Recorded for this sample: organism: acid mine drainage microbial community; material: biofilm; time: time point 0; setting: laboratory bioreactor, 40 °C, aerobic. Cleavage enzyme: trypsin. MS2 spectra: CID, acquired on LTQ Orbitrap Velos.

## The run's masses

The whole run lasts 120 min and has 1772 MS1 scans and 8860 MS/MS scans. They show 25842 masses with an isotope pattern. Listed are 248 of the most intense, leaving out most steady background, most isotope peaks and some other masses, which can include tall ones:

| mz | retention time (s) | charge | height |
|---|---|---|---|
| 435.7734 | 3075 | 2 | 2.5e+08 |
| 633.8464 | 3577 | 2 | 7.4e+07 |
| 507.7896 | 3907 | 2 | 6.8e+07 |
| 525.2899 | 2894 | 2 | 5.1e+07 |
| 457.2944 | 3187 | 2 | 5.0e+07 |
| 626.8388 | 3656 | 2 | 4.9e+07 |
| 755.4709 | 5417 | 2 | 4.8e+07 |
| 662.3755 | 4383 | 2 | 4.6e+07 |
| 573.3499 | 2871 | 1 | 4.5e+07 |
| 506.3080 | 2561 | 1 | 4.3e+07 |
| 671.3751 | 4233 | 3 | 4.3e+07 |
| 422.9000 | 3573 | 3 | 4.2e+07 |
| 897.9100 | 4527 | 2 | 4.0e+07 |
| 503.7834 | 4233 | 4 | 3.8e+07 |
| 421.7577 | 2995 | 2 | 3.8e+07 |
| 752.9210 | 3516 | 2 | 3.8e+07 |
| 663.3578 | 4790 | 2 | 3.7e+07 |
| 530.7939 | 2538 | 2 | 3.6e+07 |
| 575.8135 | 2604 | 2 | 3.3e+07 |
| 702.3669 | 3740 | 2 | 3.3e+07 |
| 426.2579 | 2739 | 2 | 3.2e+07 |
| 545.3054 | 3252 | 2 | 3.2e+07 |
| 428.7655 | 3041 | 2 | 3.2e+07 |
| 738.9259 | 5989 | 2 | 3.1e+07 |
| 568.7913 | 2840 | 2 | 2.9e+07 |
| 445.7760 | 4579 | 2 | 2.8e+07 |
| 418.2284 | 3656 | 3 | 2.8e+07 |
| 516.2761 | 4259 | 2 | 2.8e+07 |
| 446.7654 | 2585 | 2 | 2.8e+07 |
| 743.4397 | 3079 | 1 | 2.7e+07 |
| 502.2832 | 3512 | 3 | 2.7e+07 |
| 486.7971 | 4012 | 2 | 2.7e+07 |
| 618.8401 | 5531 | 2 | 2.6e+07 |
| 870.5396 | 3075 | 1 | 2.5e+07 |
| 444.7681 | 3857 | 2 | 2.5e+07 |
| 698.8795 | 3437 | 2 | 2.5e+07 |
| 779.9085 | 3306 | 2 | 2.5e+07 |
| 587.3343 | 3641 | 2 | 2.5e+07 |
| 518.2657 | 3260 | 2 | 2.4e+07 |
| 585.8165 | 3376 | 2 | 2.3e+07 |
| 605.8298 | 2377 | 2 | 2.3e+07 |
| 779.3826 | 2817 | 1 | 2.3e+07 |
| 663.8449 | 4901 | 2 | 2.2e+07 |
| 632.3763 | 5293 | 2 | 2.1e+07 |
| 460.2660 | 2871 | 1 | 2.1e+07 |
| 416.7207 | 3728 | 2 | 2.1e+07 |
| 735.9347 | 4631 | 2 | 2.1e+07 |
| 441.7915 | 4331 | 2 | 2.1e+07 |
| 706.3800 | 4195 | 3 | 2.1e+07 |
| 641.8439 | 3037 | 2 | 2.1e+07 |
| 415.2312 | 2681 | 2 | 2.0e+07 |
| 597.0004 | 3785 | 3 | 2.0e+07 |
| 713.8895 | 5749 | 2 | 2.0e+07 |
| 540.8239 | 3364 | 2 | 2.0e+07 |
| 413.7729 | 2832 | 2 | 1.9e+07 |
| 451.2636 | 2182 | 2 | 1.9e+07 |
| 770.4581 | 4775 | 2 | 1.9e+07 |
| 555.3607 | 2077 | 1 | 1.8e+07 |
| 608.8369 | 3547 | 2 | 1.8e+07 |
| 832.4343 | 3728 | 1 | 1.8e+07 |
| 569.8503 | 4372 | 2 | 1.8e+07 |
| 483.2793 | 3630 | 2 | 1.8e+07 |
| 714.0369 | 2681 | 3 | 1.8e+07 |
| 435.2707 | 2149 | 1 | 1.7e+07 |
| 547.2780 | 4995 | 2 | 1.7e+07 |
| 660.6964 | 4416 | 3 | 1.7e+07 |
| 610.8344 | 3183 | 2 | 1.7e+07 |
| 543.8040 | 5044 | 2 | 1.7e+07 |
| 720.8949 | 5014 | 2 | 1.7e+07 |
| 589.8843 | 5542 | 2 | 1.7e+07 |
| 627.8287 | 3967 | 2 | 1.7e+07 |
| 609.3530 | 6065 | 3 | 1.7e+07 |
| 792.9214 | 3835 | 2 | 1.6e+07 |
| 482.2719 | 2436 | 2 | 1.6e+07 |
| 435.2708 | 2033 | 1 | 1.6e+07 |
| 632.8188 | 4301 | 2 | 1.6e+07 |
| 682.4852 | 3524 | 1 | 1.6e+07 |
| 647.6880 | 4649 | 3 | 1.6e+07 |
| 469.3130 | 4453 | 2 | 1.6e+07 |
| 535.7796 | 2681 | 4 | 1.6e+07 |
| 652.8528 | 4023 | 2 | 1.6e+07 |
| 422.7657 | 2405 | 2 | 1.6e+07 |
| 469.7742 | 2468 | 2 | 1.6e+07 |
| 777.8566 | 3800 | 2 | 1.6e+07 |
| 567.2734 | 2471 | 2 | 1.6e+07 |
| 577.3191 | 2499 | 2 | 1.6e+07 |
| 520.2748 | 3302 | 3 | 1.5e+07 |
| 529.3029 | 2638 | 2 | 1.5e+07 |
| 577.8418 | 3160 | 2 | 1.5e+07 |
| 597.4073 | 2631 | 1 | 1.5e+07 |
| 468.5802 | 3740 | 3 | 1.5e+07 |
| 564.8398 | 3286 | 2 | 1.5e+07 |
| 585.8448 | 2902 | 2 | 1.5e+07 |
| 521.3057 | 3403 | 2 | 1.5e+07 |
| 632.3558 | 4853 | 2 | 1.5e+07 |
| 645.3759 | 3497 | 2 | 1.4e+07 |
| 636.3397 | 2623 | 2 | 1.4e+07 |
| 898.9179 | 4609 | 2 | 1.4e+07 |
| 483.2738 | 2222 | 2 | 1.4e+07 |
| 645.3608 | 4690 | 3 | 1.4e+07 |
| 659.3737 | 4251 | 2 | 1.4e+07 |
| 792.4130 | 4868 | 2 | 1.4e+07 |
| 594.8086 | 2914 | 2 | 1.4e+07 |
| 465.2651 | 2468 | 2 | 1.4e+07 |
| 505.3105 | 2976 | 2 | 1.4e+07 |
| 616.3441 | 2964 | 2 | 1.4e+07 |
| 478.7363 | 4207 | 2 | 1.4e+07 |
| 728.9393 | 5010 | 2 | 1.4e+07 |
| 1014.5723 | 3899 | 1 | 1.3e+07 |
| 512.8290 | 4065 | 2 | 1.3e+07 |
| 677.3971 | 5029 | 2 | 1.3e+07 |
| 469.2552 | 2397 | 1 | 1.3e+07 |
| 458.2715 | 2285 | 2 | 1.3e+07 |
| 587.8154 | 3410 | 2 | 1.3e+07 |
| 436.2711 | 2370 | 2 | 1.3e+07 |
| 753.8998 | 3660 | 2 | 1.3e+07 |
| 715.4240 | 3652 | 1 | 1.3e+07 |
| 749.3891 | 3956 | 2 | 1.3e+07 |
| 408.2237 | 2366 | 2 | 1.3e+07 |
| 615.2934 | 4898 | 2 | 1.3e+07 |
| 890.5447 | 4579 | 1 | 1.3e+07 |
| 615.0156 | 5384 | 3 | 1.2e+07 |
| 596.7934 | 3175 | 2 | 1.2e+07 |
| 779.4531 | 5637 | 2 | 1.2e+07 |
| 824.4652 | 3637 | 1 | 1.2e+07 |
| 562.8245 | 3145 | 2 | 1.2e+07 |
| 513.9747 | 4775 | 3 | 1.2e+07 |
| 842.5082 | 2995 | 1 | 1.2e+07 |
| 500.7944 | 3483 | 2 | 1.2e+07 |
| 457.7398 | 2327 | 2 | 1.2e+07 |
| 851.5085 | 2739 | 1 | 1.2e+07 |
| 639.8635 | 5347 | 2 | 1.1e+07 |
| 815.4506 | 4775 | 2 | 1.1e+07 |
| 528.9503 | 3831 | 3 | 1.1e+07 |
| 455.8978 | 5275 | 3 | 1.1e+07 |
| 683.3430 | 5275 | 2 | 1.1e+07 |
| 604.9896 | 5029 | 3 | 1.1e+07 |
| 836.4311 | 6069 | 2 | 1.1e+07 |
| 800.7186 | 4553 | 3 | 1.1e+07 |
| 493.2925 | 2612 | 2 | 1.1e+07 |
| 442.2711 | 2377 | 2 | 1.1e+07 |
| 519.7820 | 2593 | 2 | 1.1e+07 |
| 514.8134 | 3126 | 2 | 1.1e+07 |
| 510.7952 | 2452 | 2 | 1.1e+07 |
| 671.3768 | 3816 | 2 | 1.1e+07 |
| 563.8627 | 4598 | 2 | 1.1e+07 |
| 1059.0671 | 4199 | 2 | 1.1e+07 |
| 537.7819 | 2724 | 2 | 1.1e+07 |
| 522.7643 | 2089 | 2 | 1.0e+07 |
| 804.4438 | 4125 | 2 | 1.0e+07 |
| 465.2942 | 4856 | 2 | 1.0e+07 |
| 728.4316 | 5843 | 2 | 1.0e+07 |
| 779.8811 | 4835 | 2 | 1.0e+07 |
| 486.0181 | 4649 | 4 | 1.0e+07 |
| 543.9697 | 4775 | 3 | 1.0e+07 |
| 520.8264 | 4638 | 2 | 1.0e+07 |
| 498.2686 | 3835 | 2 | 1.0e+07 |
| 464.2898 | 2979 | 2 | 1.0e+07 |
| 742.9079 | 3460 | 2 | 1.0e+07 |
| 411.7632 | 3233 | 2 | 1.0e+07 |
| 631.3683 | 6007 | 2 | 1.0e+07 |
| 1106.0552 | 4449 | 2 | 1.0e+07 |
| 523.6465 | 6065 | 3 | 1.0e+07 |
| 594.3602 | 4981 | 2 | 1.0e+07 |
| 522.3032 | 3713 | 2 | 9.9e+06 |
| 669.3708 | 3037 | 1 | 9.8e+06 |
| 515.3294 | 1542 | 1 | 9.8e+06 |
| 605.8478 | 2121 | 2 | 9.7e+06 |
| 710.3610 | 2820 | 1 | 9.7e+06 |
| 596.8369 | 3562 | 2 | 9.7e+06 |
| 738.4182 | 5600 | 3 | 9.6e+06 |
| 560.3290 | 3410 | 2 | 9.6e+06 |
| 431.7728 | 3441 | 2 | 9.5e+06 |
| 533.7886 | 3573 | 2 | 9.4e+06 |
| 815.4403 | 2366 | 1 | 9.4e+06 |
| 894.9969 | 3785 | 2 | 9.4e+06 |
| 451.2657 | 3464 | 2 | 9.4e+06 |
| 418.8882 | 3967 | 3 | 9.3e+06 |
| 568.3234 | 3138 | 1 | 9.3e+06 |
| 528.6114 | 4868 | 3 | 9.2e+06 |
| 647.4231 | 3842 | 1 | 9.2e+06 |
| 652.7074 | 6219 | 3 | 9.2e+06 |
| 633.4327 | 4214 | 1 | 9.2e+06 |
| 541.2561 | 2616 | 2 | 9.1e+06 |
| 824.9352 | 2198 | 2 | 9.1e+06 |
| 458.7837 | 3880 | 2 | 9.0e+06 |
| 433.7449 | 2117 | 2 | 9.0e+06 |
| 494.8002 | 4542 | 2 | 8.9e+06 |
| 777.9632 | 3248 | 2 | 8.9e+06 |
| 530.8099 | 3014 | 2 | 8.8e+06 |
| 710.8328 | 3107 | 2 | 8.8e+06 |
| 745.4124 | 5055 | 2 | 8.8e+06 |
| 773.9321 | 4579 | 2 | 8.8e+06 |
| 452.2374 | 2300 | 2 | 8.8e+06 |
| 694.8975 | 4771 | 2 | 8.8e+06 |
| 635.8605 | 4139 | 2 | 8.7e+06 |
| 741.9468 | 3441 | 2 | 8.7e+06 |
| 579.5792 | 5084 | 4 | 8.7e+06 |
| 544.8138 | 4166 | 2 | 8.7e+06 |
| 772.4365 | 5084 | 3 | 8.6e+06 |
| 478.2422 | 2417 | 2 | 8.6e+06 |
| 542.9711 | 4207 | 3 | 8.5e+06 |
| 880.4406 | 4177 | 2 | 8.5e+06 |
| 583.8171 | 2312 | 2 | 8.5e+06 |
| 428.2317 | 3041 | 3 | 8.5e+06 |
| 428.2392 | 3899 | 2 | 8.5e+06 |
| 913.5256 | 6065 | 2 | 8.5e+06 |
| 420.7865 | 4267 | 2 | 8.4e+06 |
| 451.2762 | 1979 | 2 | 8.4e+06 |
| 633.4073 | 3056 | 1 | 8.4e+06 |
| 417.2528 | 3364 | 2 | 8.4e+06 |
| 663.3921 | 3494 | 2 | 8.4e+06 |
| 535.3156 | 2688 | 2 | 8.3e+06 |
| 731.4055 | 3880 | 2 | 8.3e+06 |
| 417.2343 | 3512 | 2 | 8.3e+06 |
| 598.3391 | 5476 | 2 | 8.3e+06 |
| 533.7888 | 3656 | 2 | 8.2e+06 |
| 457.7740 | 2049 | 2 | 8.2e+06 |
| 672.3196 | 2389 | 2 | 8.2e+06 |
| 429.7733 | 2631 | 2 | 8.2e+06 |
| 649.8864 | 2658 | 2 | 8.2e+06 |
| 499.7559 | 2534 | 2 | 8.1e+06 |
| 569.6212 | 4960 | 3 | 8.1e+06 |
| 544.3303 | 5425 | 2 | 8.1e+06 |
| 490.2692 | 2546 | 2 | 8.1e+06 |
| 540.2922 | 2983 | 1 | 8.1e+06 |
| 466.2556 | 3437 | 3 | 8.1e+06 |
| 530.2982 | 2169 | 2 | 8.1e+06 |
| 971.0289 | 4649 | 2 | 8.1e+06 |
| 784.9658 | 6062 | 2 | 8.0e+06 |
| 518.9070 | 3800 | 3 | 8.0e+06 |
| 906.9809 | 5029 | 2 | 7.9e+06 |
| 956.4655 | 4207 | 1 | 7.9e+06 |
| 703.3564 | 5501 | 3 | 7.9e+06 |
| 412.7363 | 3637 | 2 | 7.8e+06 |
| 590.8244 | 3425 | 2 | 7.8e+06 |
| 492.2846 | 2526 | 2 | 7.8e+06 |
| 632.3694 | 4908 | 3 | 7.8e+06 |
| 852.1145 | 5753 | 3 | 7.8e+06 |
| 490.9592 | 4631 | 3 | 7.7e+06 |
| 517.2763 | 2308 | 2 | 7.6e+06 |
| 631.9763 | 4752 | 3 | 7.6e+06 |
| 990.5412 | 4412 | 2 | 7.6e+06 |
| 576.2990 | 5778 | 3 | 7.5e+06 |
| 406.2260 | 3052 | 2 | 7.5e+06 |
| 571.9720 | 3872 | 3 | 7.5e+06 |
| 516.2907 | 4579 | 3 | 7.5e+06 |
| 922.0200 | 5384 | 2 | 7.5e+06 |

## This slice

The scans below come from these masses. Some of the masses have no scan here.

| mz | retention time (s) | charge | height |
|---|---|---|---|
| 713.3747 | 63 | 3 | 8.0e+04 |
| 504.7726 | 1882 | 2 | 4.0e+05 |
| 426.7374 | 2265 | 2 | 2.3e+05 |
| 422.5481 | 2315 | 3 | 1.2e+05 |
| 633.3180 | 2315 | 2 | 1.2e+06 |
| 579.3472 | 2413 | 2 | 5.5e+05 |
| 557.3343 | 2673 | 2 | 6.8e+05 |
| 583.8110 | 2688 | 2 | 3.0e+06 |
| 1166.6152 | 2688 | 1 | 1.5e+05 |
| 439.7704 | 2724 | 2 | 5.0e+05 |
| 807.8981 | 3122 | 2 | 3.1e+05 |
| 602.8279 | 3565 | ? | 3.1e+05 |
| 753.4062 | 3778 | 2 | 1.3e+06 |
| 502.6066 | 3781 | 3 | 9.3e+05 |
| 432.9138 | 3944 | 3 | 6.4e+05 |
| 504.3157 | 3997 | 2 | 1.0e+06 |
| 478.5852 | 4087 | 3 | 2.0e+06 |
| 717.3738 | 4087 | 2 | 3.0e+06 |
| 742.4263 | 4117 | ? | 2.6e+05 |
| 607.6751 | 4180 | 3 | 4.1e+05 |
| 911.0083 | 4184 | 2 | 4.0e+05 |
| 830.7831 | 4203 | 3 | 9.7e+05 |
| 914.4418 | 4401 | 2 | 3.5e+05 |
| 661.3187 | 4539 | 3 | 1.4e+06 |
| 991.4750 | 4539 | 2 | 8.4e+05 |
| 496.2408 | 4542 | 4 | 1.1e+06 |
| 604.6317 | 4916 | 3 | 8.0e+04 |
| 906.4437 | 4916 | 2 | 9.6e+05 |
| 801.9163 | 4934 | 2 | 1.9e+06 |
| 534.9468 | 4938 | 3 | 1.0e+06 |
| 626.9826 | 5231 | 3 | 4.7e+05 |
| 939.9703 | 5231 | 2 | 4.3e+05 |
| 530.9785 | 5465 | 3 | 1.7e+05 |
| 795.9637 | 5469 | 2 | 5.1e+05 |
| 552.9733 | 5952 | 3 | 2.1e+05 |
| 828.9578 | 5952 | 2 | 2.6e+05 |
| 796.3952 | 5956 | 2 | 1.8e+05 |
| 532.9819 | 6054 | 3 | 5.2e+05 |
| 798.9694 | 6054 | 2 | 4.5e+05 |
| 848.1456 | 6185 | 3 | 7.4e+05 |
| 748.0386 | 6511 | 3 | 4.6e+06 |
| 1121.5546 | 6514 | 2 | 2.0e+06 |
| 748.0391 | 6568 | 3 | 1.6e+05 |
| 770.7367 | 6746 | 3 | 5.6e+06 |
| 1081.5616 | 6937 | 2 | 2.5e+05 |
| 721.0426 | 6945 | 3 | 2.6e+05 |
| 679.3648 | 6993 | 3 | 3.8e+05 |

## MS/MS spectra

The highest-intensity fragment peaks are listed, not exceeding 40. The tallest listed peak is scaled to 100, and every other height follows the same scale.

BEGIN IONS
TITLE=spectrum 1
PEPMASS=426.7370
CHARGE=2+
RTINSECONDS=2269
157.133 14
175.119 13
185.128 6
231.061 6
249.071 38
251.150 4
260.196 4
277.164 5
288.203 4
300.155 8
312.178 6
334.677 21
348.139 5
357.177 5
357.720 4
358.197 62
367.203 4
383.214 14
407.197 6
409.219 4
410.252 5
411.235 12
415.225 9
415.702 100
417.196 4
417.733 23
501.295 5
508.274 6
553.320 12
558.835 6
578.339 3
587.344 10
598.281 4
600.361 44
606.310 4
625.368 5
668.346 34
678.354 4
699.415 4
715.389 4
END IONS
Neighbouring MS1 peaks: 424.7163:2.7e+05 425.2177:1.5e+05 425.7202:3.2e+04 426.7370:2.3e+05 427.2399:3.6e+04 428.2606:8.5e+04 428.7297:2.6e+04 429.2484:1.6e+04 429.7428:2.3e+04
Peptide matches:
  AIDGLAHR, probability 99%
Peak identities:
a2 157.133
y1 175.119
b2 185.128
y5++ 277.164
b3 300.155
y2 312.178
y6++ 334.677
b4 357.177
y3 383.214
p-H2O++ 417.733
y5 553.320
y6 668.346
b7 678.354

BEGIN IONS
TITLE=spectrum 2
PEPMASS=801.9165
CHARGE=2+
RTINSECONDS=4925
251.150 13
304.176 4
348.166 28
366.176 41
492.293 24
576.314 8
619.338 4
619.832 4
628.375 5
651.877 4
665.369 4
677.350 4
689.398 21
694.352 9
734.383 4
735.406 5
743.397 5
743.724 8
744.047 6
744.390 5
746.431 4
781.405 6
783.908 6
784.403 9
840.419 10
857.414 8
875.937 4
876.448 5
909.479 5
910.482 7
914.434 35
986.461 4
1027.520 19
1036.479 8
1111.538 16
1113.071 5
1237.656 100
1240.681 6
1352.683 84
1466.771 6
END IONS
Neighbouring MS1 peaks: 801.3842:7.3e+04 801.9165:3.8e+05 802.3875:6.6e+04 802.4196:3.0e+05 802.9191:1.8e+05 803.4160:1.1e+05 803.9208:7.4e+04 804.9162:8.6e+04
Peptide matches:
  HIDPILGYSDFIGR, probability 99%
Peak identities:
b2 251.150
b3-H2O 348.166
b3 366.176
y4 492.293
b5 576.314
b12-H2O++ 677.350
b6 689.398
y6 694.352
y7 857.414
b8 909.479
y8 914.434
y9 1027.520
b10 1111.538
y11 1237.656
y12 1352.683

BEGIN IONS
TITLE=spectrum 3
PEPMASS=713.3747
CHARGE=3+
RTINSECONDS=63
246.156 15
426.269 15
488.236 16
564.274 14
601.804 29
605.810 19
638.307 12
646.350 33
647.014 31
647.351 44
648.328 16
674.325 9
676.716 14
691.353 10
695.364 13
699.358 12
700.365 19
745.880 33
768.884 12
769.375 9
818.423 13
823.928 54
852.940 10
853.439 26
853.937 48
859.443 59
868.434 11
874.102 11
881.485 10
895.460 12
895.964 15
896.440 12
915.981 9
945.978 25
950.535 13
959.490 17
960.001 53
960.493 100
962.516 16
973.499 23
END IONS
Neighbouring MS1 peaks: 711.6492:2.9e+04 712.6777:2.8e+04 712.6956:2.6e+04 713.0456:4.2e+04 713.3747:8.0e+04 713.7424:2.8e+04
Peptide matches:
  VACESLTTTGLVMLAGEITAR isolated at M+2, probability 35%
Peak identities:
y2 246.156
y6 646.350
y6 iso1 647.351
y7-NH3 700.365

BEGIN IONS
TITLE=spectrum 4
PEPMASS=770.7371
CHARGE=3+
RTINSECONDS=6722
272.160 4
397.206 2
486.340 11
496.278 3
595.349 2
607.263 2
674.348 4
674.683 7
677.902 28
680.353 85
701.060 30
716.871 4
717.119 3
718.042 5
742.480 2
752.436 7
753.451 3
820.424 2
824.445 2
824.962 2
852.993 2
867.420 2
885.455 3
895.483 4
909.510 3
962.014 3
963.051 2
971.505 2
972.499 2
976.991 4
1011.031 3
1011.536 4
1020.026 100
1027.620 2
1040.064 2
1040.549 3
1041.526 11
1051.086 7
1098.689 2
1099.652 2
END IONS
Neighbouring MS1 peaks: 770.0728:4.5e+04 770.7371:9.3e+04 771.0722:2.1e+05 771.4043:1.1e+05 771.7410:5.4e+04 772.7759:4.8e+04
Peptide matches:
  TGIPATPEIAHLLEFIESSER, probability 75%
Peak identities:
b3 272.160
y5 607.263
y11++ 680.353
y7 867.420
y15++ 885.455
y17++ 971.505
y18-H2O++ 1011.031
y18-H2O++ iso1 1011.536
y18++ 1020.026

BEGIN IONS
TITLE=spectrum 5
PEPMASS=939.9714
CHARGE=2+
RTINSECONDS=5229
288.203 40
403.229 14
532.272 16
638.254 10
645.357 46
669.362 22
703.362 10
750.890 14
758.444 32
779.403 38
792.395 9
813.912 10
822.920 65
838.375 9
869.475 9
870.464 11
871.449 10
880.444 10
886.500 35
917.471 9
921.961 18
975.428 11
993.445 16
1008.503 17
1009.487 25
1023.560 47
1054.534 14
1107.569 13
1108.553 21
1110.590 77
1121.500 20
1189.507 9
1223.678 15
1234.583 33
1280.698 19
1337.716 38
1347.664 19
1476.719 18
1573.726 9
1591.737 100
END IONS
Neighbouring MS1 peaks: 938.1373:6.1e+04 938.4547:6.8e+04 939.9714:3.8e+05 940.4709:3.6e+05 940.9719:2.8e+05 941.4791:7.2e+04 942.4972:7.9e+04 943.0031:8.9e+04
Peptide matches:
  SFSGYGGLSHQILEDLR, probability 99%
Peak identities:
y2 288.203
y3 403.229
y4 532.272
b7-H2O 638.254
y5 645.357
y12++ 669.362
y13++ 750.890
y6 758.444
y14++ 779.403
y15-H2O++ 813.912
y15++ 822.920
b9-H2O 838.375
y7-NH3 869.475
y7 886.500
b10-H2O 975.428
b10 993.445
y8 1023.560
y9 1110.590
b11 1121.500
y10 1223.678
b12 1234.583
y11 1280.698
y12 1337.716
b13 1347.664
b14 1476.719
b15-H2O 1573.726
b15 1591.737

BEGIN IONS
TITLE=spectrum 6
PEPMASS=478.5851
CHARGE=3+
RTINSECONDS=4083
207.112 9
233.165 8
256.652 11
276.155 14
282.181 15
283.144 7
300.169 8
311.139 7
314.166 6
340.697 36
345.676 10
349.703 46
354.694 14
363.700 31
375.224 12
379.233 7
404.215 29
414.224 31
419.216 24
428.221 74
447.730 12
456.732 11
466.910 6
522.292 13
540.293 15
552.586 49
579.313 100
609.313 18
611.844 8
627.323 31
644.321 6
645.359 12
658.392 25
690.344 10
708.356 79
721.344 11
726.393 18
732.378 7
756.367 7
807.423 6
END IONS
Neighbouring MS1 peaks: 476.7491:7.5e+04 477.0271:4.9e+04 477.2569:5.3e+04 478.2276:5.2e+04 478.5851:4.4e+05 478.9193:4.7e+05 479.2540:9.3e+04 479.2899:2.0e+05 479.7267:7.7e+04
Peptide matches:
  VGHFVSVEGFVQ[Deamidated]K, probability 99%
Peak identities:
y2 276.155
b6++ 314.166
y6-H2O++ 345.676
b7-H2O++ 354.694
b7++ 363.700
y3 375.224
y7++ 404.215
b8-H2O++ 419.216
b8++ 428.221
y8++ 447.730
b9++ 456.732
y4 522.292
b5 540.293
y5 579.313
b6-H2O 609.313
b6 627.323
b12++ 644.321
y6-H2O 690.344
y6 708.356
b7 726.393
y7 807.423

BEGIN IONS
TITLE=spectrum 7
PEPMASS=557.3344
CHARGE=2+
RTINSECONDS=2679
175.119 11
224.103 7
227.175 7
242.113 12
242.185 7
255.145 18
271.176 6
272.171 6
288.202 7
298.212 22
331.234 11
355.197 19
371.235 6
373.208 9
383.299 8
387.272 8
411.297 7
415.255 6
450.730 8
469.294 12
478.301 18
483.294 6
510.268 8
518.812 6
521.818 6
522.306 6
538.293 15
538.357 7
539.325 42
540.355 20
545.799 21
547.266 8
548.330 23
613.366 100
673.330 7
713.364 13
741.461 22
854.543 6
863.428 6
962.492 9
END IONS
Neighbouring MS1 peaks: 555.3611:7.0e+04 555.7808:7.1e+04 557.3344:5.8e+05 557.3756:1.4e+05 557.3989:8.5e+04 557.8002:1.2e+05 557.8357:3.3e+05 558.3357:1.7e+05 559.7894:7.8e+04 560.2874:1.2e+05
Peptide matches:
  ASTLKPEVIR, probability 99%
Peak identities:
y1 175.119
b3-H2O 242.113
int(LK) 242.185
y2-NH3 271.176
y2 288.202
b4-H2O 355.197
y6++ 371.235
b4 373.208
y3 387.272
y8-H2O++ 469.294
y8++ 478.301
b5-H2O 483.294
y9++ 521.818
p-H2O++ 548.330
y5 613.366
y6 741.461
y7 854.543

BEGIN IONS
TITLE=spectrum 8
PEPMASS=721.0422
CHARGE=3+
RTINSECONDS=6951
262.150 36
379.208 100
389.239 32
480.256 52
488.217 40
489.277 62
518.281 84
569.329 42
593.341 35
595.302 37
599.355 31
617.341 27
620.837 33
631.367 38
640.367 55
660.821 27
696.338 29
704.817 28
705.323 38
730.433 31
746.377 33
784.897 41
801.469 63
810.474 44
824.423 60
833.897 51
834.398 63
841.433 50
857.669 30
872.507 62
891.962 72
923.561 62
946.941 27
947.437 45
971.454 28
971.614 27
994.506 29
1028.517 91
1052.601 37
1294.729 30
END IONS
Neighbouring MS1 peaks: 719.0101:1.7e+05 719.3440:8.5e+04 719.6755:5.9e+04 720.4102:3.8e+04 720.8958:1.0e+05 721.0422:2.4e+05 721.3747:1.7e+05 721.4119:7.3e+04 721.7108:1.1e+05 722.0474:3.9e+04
Peptide matches:
  DVTQENGALLIADEVITGFR, probability 60%
Peak identities:
y3 379.208
y4 480.256
y5 593.341
y11++ 617.341

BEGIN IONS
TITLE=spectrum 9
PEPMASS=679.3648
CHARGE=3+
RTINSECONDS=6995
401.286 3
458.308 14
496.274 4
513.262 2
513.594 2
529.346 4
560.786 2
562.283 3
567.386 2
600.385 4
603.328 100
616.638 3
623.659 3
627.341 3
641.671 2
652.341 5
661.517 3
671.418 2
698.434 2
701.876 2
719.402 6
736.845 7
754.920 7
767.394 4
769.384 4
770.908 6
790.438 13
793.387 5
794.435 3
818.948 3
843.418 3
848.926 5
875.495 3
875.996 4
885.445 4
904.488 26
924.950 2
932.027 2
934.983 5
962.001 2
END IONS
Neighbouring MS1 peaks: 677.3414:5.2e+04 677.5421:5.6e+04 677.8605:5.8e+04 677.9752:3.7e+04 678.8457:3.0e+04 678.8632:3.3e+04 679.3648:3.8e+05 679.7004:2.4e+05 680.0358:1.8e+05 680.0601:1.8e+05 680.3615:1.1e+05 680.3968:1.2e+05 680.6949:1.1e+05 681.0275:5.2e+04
Peptide matches:
  IDPGILEEAIASFTGLPHR, probability 50%
Peak identities:
b5 496.274
y17+++ 603.328
y18+++ 641.671
y14++ 770.908
y15-NH3++ 818.948
y17++ 904.488
y18++ 962.001

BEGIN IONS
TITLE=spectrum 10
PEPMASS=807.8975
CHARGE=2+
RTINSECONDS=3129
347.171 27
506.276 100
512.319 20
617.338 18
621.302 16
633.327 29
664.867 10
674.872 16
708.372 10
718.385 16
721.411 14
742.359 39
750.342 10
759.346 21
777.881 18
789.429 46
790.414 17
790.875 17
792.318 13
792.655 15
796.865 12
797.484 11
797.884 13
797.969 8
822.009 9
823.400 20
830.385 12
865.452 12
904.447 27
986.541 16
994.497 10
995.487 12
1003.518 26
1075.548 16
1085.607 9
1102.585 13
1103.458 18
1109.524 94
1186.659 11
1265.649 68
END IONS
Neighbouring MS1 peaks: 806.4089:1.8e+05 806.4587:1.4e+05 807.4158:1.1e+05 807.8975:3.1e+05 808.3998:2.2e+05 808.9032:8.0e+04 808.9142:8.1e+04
Peptide matches:
  IRLEHSQ[Deamidated]EDLSMR, probability 65%
Peak identities:
y4 506.276
b4 512.319
y5 621.302
y12-H2O++ 742.359
y6 750.342
b7 865.452
b8 994.497
b9 1109.524

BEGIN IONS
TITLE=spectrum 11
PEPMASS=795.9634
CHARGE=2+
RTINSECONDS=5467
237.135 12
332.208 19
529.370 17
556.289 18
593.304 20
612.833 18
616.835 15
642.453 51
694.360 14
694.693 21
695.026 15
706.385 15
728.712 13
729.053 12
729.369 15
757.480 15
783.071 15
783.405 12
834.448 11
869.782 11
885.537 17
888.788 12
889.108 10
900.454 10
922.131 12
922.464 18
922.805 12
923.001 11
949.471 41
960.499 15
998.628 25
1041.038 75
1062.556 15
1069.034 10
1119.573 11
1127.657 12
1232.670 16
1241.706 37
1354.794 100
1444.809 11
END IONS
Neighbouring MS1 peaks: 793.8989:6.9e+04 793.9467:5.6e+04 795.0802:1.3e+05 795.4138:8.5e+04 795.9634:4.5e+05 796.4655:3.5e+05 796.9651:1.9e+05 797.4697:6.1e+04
Peptide matches:
  HVLNELQDLGLLVK, probability 99%
Peak identities:
b2 237.135
b3-H2O 332.208
y5 529.370
b5 593.304
b11++ 616.835
y6 642.453
b6 706.385
y7 757.480
b7 834.448
y8 885.537
b8 949.471
y9 998.628
b9 1062.556
b10 1119.573
y10 1127.657
b11 1232.670
y11 1241.706
y12 1354.794
b13 1444.809

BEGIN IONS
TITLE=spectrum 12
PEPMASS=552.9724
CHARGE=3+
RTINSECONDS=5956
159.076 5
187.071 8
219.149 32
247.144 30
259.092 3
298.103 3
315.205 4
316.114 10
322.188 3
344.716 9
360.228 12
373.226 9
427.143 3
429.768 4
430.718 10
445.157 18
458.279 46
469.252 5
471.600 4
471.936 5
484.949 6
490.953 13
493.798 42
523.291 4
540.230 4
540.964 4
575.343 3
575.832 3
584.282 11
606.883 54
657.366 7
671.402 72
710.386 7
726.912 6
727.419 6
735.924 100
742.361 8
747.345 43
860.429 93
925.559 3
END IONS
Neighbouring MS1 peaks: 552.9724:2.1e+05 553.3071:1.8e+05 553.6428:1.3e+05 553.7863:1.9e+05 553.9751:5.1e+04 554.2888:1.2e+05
Peptide matches:
  DAEQ[Deamidated]ILAGLGLPFRR, probability 99%
Peak identities:
a2 159.076
b2 187.071
int(EQ[Deamidated]) 259.092
b3-H2O 298.103
b3 316.114
y5++ 344.716
y6++ 373.226
b4-H2O 427.143
y7++ 429.768
b4 445.157
y8++ 458.279
y13+++ 490.953
y9++ 493.798
b5-H2O 540.230
y4 575.343
y11++ 606.883
y12++ 671.402
y13-H2O++ 726.912
y13-H2O++ iso1 727.419
y13++ 735.924
b7 742.361

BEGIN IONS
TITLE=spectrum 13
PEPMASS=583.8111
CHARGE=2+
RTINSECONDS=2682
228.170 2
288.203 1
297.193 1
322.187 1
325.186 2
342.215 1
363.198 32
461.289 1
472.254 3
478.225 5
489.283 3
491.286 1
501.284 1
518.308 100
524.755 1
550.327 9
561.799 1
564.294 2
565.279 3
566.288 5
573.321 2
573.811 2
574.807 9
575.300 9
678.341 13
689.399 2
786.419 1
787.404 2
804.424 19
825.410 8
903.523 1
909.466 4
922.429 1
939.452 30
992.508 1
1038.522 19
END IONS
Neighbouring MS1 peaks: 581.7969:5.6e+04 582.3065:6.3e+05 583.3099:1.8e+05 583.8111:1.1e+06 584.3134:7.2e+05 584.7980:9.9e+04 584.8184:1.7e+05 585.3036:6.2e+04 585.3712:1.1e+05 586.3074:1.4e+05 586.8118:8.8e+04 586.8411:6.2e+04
Peptide matches:
  KVNFTVDSTR, probability 99%
Peak identities:
b2 228.170
b3-NH3 325.186
b3 342.215
y3 363.198
a4 461.289
b4-NH3 472.254
y4 478.225
b4 489.283
p-H2O++ 574.807
p-NH3++ 575.300
y6 678.341
b6 689.399
b7-H2O 786.419
b7-NH3 787.404
b7 804.424
y7 825.410
y8-NH3 922.429
y8 939.452
b9 992.508
y9 1038.522

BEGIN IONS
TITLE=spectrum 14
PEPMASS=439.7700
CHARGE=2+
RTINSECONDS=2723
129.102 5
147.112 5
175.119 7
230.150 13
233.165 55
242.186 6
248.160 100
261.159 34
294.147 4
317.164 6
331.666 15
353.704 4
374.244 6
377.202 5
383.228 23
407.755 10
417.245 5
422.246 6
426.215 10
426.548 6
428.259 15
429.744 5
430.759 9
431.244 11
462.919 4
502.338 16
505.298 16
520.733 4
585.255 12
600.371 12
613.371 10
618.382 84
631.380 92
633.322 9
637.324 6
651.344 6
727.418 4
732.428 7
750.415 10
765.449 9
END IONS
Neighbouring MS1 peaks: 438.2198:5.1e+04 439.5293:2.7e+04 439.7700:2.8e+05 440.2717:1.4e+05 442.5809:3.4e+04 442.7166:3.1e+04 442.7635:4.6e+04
Peptide matches:
  LFLKETK, probability 99%
Peak identities:
y1-H2O 129.102
y1 147.112
y2-H2O 230.150
a2 233.165
int(LK) 242.186
y2 248.160
b2 261.159
b3 374.244
y3 377.202
y6++ 383.228
b4 502.338
y4 505.298
y5-H2O 600.371
b5-H2O 613.371
y5 618.382
b5 631.380
b6 732.428
y6 765.449

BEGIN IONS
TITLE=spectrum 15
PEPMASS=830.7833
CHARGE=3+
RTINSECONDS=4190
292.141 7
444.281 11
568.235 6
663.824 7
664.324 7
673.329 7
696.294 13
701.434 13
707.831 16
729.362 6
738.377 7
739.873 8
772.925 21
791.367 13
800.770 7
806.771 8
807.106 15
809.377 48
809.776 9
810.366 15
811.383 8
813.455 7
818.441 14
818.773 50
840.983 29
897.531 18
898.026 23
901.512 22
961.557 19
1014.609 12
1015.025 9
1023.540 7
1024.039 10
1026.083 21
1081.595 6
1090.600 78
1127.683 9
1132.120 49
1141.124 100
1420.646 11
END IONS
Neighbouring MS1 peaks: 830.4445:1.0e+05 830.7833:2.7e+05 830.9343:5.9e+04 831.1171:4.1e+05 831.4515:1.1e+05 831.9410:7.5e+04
Peptide matches:
  AHTEEQIPQGATVLIAETRPISK isolated at M+1, probability 99%
Peak identities:
b3-H2O 292.141
y4 444.281
b5 568.235
b13-NH3++ 673.329
b6 696.294
y6 701.434
b14-H2O++ 729.362
b14++ 738.377
b7-H2O 791.367
y22+++ 806.771
y22+++ iso1 807.106
b7 809.377
y7-NH3 813.455
y16++ 840.983
y17++ 897.531
y17++ iso1 898.026
y8 901.512
y18++ 961.557
y9 1014.609
b19-NH3++ 1015.025
b19++ 1023.540
b19++ iso1 1024.039
y19++ 1026.083
y20-H2O++ 1081.595
y20++ 1090.600
y10 1127.683
y21-H2O++ 1132.120
y21++ 1141.124

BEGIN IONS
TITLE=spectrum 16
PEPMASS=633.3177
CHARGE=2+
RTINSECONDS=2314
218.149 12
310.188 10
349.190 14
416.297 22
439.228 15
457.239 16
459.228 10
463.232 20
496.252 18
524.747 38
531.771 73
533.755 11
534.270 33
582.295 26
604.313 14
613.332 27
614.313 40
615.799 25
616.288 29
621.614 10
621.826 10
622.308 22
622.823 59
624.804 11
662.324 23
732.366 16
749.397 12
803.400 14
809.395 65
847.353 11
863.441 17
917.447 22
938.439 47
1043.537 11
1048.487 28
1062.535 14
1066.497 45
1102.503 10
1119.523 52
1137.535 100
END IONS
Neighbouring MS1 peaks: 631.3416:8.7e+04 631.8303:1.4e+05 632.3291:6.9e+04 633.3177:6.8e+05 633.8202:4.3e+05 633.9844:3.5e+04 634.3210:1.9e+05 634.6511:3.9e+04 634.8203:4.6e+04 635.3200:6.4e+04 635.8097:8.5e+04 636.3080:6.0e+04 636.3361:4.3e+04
Peptide matches:
  KAQEFQANMAK, probability 99%
Peak identities:
y2 218.149
b3-H2O 310.188
y3 349.190
b4-H2O 439.228
b4 457.239
b8++ 459.228
y4 463.232
b9++ 524.747
y9++ 533.755
y5 534.270
b5 604.313
p-NH3++ 624.804
y6 662.324
b6 732.366
b7 803.400
y7 809.395
b8 917.447
y8 938.439
b9 1048.487
y9 1066.497
b10-NH3 1102.503
b10 1119.523
y10 1137.535

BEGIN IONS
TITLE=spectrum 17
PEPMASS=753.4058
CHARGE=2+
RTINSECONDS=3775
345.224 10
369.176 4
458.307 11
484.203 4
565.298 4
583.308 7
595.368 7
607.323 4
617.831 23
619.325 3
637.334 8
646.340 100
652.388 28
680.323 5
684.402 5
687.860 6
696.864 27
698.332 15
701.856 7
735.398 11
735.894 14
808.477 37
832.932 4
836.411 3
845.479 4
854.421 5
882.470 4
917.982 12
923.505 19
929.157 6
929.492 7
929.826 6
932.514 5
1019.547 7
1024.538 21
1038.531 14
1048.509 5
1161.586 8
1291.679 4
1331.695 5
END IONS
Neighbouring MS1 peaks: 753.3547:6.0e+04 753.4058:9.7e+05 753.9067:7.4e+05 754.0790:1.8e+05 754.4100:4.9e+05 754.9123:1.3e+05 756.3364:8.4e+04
Peptide matches:
  ITGPVDDGVGHLGLR, probability 99%
Peak identities:
y3 345.224
int(GPVD) 369.176
y4 458.307
int(PVDDG) 484.203
b6-H2O 565.298
b6 583.308
y5 595.368
y12++ 617.831
y13-H2O++ 637.334
y13++ 646.340
y6 652.388
b7-H2O 680.323
y14-H2O++ 687.860
y14++ 696.864
b7 698.332
y8 808.477
b9-H2O 836.411
b9 854.421
y9 923.505
y10 1038.531
b11 1048.509
b12 1161.586
y13 1291.679
b14 1331.695

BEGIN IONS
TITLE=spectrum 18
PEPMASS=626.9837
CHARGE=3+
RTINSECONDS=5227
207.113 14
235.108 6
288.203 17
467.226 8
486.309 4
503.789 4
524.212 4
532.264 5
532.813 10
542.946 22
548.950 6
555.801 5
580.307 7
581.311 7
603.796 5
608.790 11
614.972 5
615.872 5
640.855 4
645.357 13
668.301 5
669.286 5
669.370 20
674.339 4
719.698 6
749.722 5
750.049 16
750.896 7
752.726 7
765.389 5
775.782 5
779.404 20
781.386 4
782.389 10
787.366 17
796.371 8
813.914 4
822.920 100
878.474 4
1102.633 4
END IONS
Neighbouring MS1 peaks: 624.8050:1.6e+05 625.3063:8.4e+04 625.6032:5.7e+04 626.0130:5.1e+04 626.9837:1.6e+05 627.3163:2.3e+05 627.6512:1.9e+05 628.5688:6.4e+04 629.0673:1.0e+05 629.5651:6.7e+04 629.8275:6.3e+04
The same neutral mass as scan 5, in a different charge state and at about the same time. Shared peaks include that scan's y2, y5, y12++, y13++, y14++ and y15++.
Peptide matches:
  SFSGYGGLSHQILEDLR, probability 99%
Peak identities:
a2 207.113
b2 235.108
y2 288.203
b5-H2O 524.212
y15+++ 548.950
y9++ 555.801
b12-H2O++ 608.790
y11++ 640.855
y5 645.357
y12++ 669.370
b13++ 674.339
y13++ 750.896
y14++ 779.404
b15-H2O++ 787.366
b15++ 796.371
y15-H2O++ 813.914
y15++ 822.920

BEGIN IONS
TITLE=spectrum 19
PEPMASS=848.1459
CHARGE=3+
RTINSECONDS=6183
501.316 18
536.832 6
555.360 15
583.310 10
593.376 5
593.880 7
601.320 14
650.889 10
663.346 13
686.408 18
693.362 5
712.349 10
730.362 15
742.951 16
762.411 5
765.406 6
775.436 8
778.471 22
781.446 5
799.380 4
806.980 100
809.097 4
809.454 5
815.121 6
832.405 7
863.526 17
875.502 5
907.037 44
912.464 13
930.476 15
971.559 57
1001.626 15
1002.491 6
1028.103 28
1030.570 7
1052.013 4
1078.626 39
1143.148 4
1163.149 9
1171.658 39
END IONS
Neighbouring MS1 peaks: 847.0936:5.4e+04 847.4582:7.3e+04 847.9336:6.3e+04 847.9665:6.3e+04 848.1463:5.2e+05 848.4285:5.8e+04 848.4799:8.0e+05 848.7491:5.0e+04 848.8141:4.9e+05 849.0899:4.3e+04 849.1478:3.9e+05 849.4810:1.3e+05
Peptide matches:
  VTGETLESLGAIADLAPLHVPVAIR, probability 99%
Peak identities:
y9++ 501.316
y10++ 536.832
y5 555.360
b6-H2O 583.310
y11++ 593.376
b6 601.320
y12++ 650.889
y13++ 686.408
b7-H2O 712.349
b7 730.362
y14++ 742.951
y15++ 778.471
y23+++ 781.446
b8-H2O 799.380
y16++ 806.980
y24+++ 815.121
y17++ 863.526
y18++ 907.037
b9-H2O 912.464
b9 930.476
y19++ 971.559
y9 1001.626
y20++ 1028.103
y21++ 1078.626
y22++ 1143.148
y23-NH3++ 1163.149
y23++ 1171.658

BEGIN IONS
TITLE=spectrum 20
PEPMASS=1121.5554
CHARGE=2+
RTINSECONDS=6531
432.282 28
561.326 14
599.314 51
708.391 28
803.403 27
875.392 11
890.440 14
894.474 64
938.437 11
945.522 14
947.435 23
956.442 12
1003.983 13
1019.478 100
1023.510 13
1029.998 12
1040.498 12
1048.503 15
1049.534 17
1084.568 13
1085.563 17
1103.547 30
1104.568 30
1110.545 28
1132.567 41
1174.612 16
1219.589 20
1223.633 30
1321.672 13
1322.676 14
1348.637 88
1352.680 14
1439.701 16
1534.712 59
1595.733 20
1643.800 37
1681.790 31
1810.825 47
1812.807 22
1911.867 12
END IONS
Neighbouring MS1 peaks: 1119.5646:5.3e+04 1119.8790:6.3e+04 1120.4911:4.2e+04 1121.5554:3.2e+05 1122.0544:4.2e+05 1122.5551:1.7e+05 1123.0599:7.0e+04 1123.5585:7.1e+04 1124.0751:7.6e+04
Peptide matches:
  IAREEGFSEISEWFETLAK, probability 99%
Peak identities:
y4 432.282
y5 561.326
b5 599.314
y6 708.391
b7 803.403
b8 890.440
y7 894.474
b16-H2O++ 947.435
b16++ 956.442
b17-H2O++ 1003.983
b9 1019.478
y8 1023.510
b18++ 1048.503
a10 1104.568
y9 1110.545
b10 1132.567
b11 1219.589
y10 1223.633
b12 1348.637
y11 1352.680
y12 1439.701
b13 1534.712
y14 1643.800
b14 1681.790
b15 1810.825
b16 1911.867

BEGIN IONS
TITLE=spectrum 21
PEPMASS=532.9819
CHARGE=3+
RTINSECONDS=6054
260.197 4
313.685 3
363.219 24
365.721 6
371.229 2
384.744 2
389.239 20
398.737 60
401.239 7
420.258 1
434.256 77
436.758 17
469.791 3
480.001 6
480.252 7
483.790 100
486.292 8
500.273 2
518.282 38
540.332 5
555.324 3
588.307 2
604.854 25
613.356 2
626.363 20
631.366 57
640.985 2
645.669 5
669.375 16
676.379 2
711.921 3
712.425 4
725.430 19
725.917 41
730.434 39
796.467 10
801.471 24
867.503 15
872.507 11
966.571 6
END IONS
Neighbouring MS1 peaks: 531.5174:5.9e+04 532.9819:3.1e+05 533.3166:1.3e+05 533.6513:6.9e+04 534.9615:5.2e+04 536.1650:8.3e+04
Peptide matches:
  RGIDLAVAAVIEELK, probability 99%
Peak identities:
y2 260.197
b6++ 313.685
b7++ 363.219
y6++ 365.721
y3-H2O 371.229
y3 389.239
b8++ 398.737
y7++ 401.239
b9++ 434.256
y8++ 436.758
b10++ 483.790
y9++ 486.292
y4-H2O 500.273
y4 518.282
b11++ 540.332
b5 555.324
b12++ 604.854
y5-H2O 613.356
b6 626.363
y5 631.366
b13++ 669.375
y14-H2O++ 711.921
y6-H2O 712.425
b7 725.430
b14++ 725.917
y6 730.434
b8 796.467
y7 801.471
b9 867.503
y8 872.507
b10 966.571

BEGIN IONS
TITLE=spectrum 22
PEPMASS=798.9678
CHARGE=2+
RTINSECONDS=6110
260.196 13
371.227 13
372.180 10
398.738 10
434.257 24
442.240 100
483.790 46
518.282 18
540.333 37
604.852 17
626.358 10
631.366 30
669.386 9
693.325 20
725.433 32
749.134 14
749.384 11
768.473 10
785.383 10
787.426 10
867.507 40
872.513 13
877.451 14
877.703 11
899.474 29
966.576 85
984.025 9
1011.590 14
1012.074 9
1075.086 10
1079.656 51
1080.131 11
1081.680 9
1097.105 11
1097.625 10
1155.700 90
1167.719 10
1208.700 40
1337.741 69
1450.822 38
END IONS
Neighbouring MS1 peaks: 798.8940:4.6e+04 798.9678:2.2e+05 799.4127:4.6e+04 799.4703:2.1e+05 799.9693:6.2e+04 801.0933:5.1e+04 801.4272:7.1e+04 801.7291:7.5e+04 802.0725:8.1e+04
Same neutral mass as scan 21, in a different charge state. The peaks in common include that scan's b10, b10++, b11++, b12++, y2, y4, y5 and y8.
Peptide matches:
  RGIDLAVAAVIEELK, probability 99%
Peak identities:
y2 260.196
y3-H2O 371.227
int(IEE) 372.180
b8++ 398.738
b9++ 434.257
b4 442.240
b10++ 483.790
y4 518.282
b11++ 540.333
b12++ 604.852
b6 626.358
y5 631.366
b7 725.433
b9 867.507
y8 872.513
b10 966.576
b11 1079.656
y11 1155.700
b12 1208.700
b13 1337.741
b14 1450.822

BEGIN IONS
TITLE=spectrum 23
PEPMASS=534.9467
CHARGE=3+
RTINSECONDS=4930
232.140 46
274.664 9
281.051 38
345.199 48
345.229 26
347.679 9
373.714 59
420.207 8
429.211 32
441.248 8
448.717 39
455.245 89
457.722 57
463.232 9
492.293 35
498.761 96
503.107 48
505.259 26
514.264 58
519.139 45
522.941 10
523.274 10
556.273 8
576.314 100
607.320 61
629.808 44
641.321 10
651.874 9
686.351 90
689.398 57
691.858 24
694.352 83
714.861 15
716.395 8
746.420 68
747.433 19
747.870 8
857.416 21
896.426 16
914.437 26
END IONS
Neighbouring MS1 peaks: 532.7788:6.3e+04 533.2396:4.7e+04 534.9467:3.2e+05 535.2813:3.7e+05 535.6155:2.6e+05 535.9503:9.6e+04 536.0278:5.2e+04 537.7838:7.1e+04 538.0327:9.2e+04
Same neutral mass as scan 2, in a different charge state and at about the same time. The peaks in common include scan 2's b5, b6, y4, y6, y7 and y8.
Peptide matches:
  HIDPILGYSDFIGR, probability 99%
Peak identities:
y2 232.140
b6++ 345.199
y6++ 347.679
b7++ 373.714
y7-H2O++ 420.207
y7++ 429.211
y8-H2O++ 448.717
b8++ 455.245
y8++ 457.722
b4 463.232
y4 492.293
b9++ 498.761
y9-H2O++ 505.259
y9++ 514.264
b10++ 556.273
b5 576.314
y5 607.320
b11++ 629.808
b12++ 686.351
b6 689.398
y6 694.352
b13++ 714.861
b7 746.420
y7 857.416
y8-H2O 896.426
y8 914.437

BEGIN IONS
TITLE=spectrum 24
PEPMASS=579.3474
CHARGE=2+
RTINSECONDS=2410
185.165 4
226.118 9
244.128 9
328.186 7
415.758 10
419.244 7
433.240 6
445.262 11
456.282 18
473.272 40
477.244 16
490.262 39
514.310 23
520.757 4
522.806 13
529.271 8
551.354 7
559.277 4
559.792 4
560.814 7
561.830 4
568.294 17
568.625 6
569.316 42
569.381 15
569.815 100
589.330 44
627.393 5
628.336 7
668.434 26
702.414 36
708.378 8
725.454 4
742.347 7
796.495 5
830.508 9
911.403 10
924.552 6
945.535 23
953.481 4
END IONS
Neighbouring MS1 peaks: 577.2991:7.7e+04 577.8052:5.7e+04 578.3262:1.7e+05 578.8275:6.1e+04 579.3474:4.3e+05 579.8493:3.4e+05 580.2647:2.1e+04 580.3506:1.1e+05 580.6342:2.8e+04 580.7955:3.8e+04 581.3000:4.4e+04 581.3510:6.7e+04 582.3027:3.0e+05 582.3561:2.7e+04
Peptide matches:
  IVDKIVGAQSK, probability 99%
Peak identities:
a2 185.165
int(DK) 244.128
b3 328.186
y8++ 415.758
y4 433.240
b4 456.282
y9++ 473.272
y5 490.262
y10++ 522.806
b5-H2O 551.354
y6 589.330
b6 668.434
y7 702.414
b7 725.454
b8 796.495
y8 830.508
b9 924.552
y9 945.535

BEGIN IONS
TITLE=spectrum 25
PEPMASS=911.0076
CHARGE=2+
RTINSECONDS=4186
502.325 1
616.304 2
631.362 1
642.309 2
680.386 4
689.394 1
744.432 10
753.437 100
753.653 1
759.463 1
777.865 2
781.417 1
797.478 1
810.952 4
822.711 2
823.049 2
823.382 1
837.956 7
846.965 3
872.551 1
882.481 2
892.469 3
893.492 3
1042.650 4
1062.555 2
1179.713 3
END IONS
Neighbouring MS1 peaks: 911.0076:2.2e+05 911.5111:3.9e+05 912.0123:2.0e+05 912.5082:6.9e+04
Peptide matches:
  SLDPGTAHGLLKEELLK, probability 99%
Peak identities:
y4 502.325
y5 631.362
b7 642.309
y14-H2O++ 744.432
y14++ 753.437
y6 759.463
b15++ 781.417
y15++ 810.952
b16++ 837.956
y7 872.551
y9 1042.650
b11 1062.555
y10 1179.713

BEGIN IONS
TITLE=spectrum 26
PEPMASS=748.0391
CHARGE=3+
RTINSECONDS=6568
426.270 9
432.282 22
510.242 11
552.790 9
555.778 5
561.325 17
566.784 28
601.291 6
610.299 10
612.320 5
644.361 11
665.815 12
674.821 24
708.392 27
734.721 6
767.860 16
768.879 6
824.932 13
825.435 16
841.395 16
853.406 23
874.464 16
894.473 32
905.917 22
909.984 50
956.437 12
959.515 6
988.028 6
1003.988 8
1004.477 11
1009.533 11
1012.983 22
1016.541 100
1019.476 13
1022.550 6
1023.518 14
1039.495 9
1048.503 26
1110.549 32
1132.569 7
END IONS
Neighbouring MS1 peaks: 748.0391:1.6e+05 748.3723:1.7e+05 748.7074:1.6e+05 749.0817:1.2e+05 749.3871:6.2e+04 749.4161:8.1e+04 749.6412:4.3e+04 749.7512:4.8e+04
The same neutral mass as scan 20, at another charge. Recurring here: that scan's b16++, b18++, y4, y5, y6, y7, y8 and y9.
Peptide matches:
  IAREEGFSEISEWFETLAK, probability 99%
Peak identities:
y4 432.282
b9++ 510.242
y9++ 555.778
y5 561.325
b10++ 566.784
b11-H2O++ 601.291
b11++ 610.299
y10++ 612.320
b12-H2O++ 665.815
b12++ 674.821
y6 708.392
b13++ 767.860
b14++ 841.395
y7 894.473
b15++ 905.917
b16++ 956.437
b17-H2O++ 1003.988
b17-NH3++ 1004.477
b17++ 1012.983
b9 1019.476
y8 1023.518
b18-H2O++ 1039.495
b18++ 1048.503
y9 1110.549
b10 1132.569

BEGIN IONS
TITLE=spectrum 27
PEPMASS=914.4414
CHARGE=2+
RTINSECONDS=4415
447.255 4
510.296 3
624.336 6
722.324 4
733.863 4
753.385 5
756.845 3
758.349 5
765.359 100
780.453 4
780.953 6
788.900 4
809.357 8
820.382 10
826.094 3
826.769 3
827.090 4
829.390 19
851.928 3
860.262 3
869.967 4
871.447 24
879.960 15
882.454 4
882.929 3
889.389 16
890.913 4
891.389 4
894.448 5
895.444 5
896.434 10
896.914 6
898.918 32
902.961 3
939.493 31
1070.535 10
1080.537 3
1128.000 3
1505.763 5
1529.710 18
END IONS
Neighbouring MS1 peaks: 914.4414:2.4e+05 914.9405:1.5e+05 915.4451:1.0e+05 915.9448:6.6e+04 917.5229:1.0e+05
Peptide matches:
  AVQPM[Oxidation]SQMPAFNYLSK, probability 90%
Peak identities:
y4 510.296
y5 624.336
y6-H2O 753.385
y13-NH3++ 756.845
b7 758.349
y13++ 765.359
y14-H2O++ 820.382
y14++ 829.390
b8 889.389
y8 939.493
y9 1070.535
y13 1529.710

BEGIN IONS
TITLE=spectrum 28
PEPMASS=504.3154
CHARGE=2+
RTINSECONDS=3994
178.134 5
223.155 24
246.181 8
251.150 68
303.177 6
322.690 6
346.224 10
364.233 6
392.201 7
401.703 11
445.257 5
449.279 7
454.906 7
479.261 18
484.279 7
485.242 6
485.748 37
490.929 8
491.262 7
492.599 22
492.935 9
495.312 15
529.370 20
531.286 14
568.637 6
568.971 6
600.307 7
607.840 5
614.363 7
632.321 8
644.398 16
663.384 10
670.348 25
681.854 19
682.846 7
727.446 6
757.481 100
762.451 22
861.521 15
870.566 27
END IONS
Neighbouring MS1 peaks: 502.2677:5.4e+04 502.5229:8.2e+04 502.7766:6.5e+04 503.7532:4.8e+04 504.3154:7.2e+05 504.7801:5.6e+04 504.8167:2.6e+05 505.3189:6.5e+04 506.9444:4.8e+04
Peptide matches:
  HLLDAIVVK, probability 99%
Peak identities:
a2 223.155
y2 246.181
b2 251.150
b3-H2O 346.224
b3 364.233
b4 479.261
p-H2O++ 495.312
y5 529.370
y6 644.398
b6 663.384
y7 757.481
b7 762.451
b8 861.521
y8 870.566

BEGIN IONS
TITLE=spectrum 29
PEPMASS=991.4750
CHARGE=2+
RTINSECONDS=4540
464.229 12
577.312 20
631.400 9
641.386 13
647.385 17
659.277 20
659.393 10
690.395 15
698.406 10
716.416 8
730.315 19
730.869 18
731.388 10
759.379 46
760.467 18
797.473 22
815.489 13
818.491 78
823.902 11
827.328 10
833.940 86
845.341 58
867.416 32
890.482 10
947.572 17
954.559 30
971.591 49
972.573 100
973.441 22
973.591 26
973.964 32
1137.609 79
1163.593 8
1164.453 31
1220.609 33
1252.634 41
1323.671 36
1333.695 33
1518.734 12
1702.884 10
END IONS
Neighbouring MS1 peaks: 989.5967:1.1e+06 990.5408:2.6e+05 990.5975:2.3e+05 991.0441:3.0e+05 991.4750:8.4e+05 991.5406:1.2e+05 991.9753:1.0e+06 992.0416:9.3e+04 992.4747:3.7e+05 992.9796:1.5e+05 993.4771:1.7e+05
Peptide matches:
  FTSQ[Deamidated]GHADFGDKILSAMR, probability 98%
Peak identities:
y4 464.229
y5 577.312
b6 659.277
y6 690.395
b7 730.315
y13++ 730.869
y14++ 759.379
y7 818.491
y15++ 823.902
b8-H2O 827.328
b8 845.341
y16++ 867.416
y10 1137.609
b11 1164.453
y11 1252.634
y12 1323.671
b14 1518.734

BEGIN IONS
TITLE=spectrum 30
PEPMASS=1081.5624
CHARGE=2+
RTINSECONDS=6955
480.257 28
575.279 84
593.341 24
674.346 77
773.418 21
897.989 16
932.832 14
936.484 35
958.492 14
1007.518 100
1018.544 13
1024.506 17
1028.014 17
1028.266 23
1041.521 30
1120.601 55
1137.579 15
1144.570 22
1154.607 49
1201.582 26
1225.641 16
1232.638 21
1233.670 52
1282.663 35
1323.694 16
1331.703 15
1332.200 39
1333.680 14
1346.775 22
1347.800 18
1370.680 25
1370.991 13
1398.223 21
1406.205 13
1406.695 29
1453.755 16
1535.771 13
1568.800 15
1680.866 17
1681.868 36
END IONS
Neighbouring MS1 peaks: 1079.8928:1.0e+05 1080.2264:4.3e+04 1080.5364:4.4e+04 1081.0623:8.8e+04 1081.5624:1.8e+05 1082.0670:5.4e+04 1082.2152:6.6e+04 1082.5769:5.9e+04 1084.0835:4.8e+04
Peptide matches:
  DVTQENGALLIADEVITGFR isolated at M+1, probability 90%
Peak identities:
y4 480.257
y5 593.341
y8 936.484
y9 1007.518
b10 1041.521
y10 1120.601
b11-NH3 1137.579
b11 1154.607
b12 1225.641
y12 1346.775
b16 1681.868

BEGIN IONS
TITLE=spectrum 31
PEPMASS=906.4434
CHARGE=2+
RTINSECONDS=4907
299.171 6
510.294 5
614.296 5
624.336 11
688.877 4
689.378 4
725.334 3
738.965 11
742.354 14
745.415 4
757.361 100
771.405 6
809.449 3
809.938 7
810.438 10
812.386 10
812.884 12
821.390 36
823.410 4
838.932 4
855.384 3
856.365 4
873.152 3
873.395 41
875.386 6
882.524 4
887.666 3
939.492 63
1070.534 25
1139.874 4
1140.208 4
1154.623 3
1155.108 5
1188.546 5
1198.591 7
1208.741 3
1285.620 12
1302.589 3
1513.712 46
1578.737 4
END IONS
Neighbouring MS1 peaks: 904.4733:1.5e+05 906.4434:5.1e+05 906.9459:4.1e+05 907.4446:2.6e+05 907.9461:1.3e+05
Compared with scan 27, this peptide measures about 16.00 Da lighter. The peaks in common include scan 27's y4, y5, y8 and y9. Shifted by that mass, divided by the ion's charge: scan 27's b7 to 742.354, b8 to 873.395, y13 to 1513.712, y13++ to 757.361, y14++ to 821.390.
Peptide matches:
  AVQPMSQMPAFNYLSK, probability 99%
Peak identities:
b3 299.171
y4 510.294
b6 614.296
y5 624.336
b7-NH3 725.334
b7 742.354
y13++ 757.361
y6 771.405
y14-H2O++ 812.386
y14-NH3++ 812.884
y14++ 821.390
b8-H2O 855.384
b8-NH3 856.365
b8 873.395
y8 939.492
y9 1070.534
b11 1188.546
y10 1198.591
y11 1285.620
b12 1302.589
y13 1513.712
b14 1578.737

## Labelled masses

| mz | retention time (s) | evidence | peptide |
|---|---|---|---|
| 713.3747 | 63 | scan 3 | VACESLTTTGLVMLAGEITAR isolated at M+2 (only a guess) |
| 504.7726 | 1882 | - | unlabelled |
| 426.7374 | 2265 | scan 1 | AIDGLAHR |
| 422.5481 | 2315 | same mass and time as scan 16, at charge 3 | KAQEFQANMAK |
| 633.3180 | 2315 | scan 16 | KAQEFQANMAK |
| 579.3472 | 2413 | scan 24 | IVDKIVGAQSK |
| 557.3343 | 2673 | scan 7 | ASTLKPEVIR |
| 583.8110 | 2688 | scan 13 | KVNFTVDSTR |
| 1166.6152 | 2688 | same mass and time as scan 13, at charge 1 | KVNFTVDSTR |
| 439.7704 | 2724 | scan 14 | LFLKETK |
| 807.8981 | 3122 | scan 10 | IRLEHSQ[Deamidated]EDLSMR (uncertain) |
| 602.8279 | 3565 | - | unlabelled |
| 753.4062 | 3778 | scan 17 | ITGPVDDGVGHLGLR |
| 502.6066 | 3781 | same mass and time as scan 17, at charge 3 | ITGPVDDGVGHLGLR |
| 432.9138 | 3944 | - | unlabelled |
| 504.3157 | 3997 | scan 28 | HLLDAIVVK |
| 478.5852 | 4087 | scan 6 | VGHFVSVEGFVQ[Deamidated]K |
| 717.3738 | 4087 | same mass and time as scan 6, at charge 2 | VGHFVSVEGFVQ[Deamidated]K |
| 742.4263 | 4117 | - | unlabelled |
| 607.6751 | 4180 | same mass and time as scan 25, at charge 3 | SLDPGTAHGLLKEELLK |
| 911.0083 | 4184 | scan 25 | SLDPGTAHGLLKEELLK |
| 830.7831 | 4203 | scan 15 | AHTEEQIPQGATVLIAETRPISK isolated at M+1 |
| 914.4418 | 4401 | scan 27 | AVQPM[Oxidation]SQMPAFNYLSK |
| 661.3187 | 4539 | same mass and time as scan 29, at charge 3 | FTSQ[Deamidated]GHADFGDKILSAMR |
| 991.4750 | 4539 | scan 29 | FTSQ[Deamidated]GHADFGDKILSAMR |
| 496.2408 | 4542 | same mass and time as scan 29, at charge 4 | FTSQ[Deamidated]GHADFGDKILSAMR |
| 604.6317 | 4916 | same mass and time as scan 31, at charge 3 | AVQPMSQMPAFNYLSK |
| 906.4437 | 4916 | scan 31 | AVQPMSQMPAFNYLSK |
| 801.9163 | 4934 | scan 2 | HIDPILGYSDFIGR |
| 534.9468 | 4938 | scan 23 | HIDPILGYSDFIGR |
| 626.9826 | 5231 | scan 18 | SFSGYGGLSHQILEDLR |
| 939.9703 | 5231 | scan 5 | SFSGYGGLSHQILEDLR |
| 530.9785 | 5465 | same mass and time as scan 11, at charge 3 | HVLNELQDLGLLVK |
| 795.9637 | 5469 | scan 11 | HVLNELQDLGLLVK |
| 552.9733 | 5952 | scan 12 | DAEQ[Deamidated]ILAGLGLPFRR |
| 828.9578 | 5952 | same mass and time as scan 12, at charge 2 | DAEQ[Deamidated]ILAGLGLPFRR |
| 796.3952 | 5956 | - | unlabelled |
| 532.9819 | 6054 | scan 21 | RGIDLAVAAVIEELK |
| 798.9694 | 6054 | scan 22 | RGIDLAVAAVIEELK |
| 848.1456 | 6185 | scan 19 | VTGETLESLGAIADLAPLHVPVAIR |
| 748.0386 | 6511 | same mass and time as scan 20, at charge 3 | IAREEGFSEISEWFETLAK |
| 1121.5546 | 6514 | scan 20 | IAREEGFSEISEWFETLAK |
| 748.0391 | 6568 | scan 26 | IAREEGFSEISEWFETLAK |
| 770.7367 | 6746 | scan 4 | TGIPATPEIAHLLEFIESSER (uncertain) |
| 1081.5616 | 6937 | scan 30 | DVTQENGALLIADEVITGFR isolated at M+1 |
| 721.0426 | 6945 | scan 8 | DVTQENGALLIADEVITGFR (uncertain) |
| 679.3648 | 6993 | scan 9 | IDPGILEEAIASFTGLPHR (uncertain) |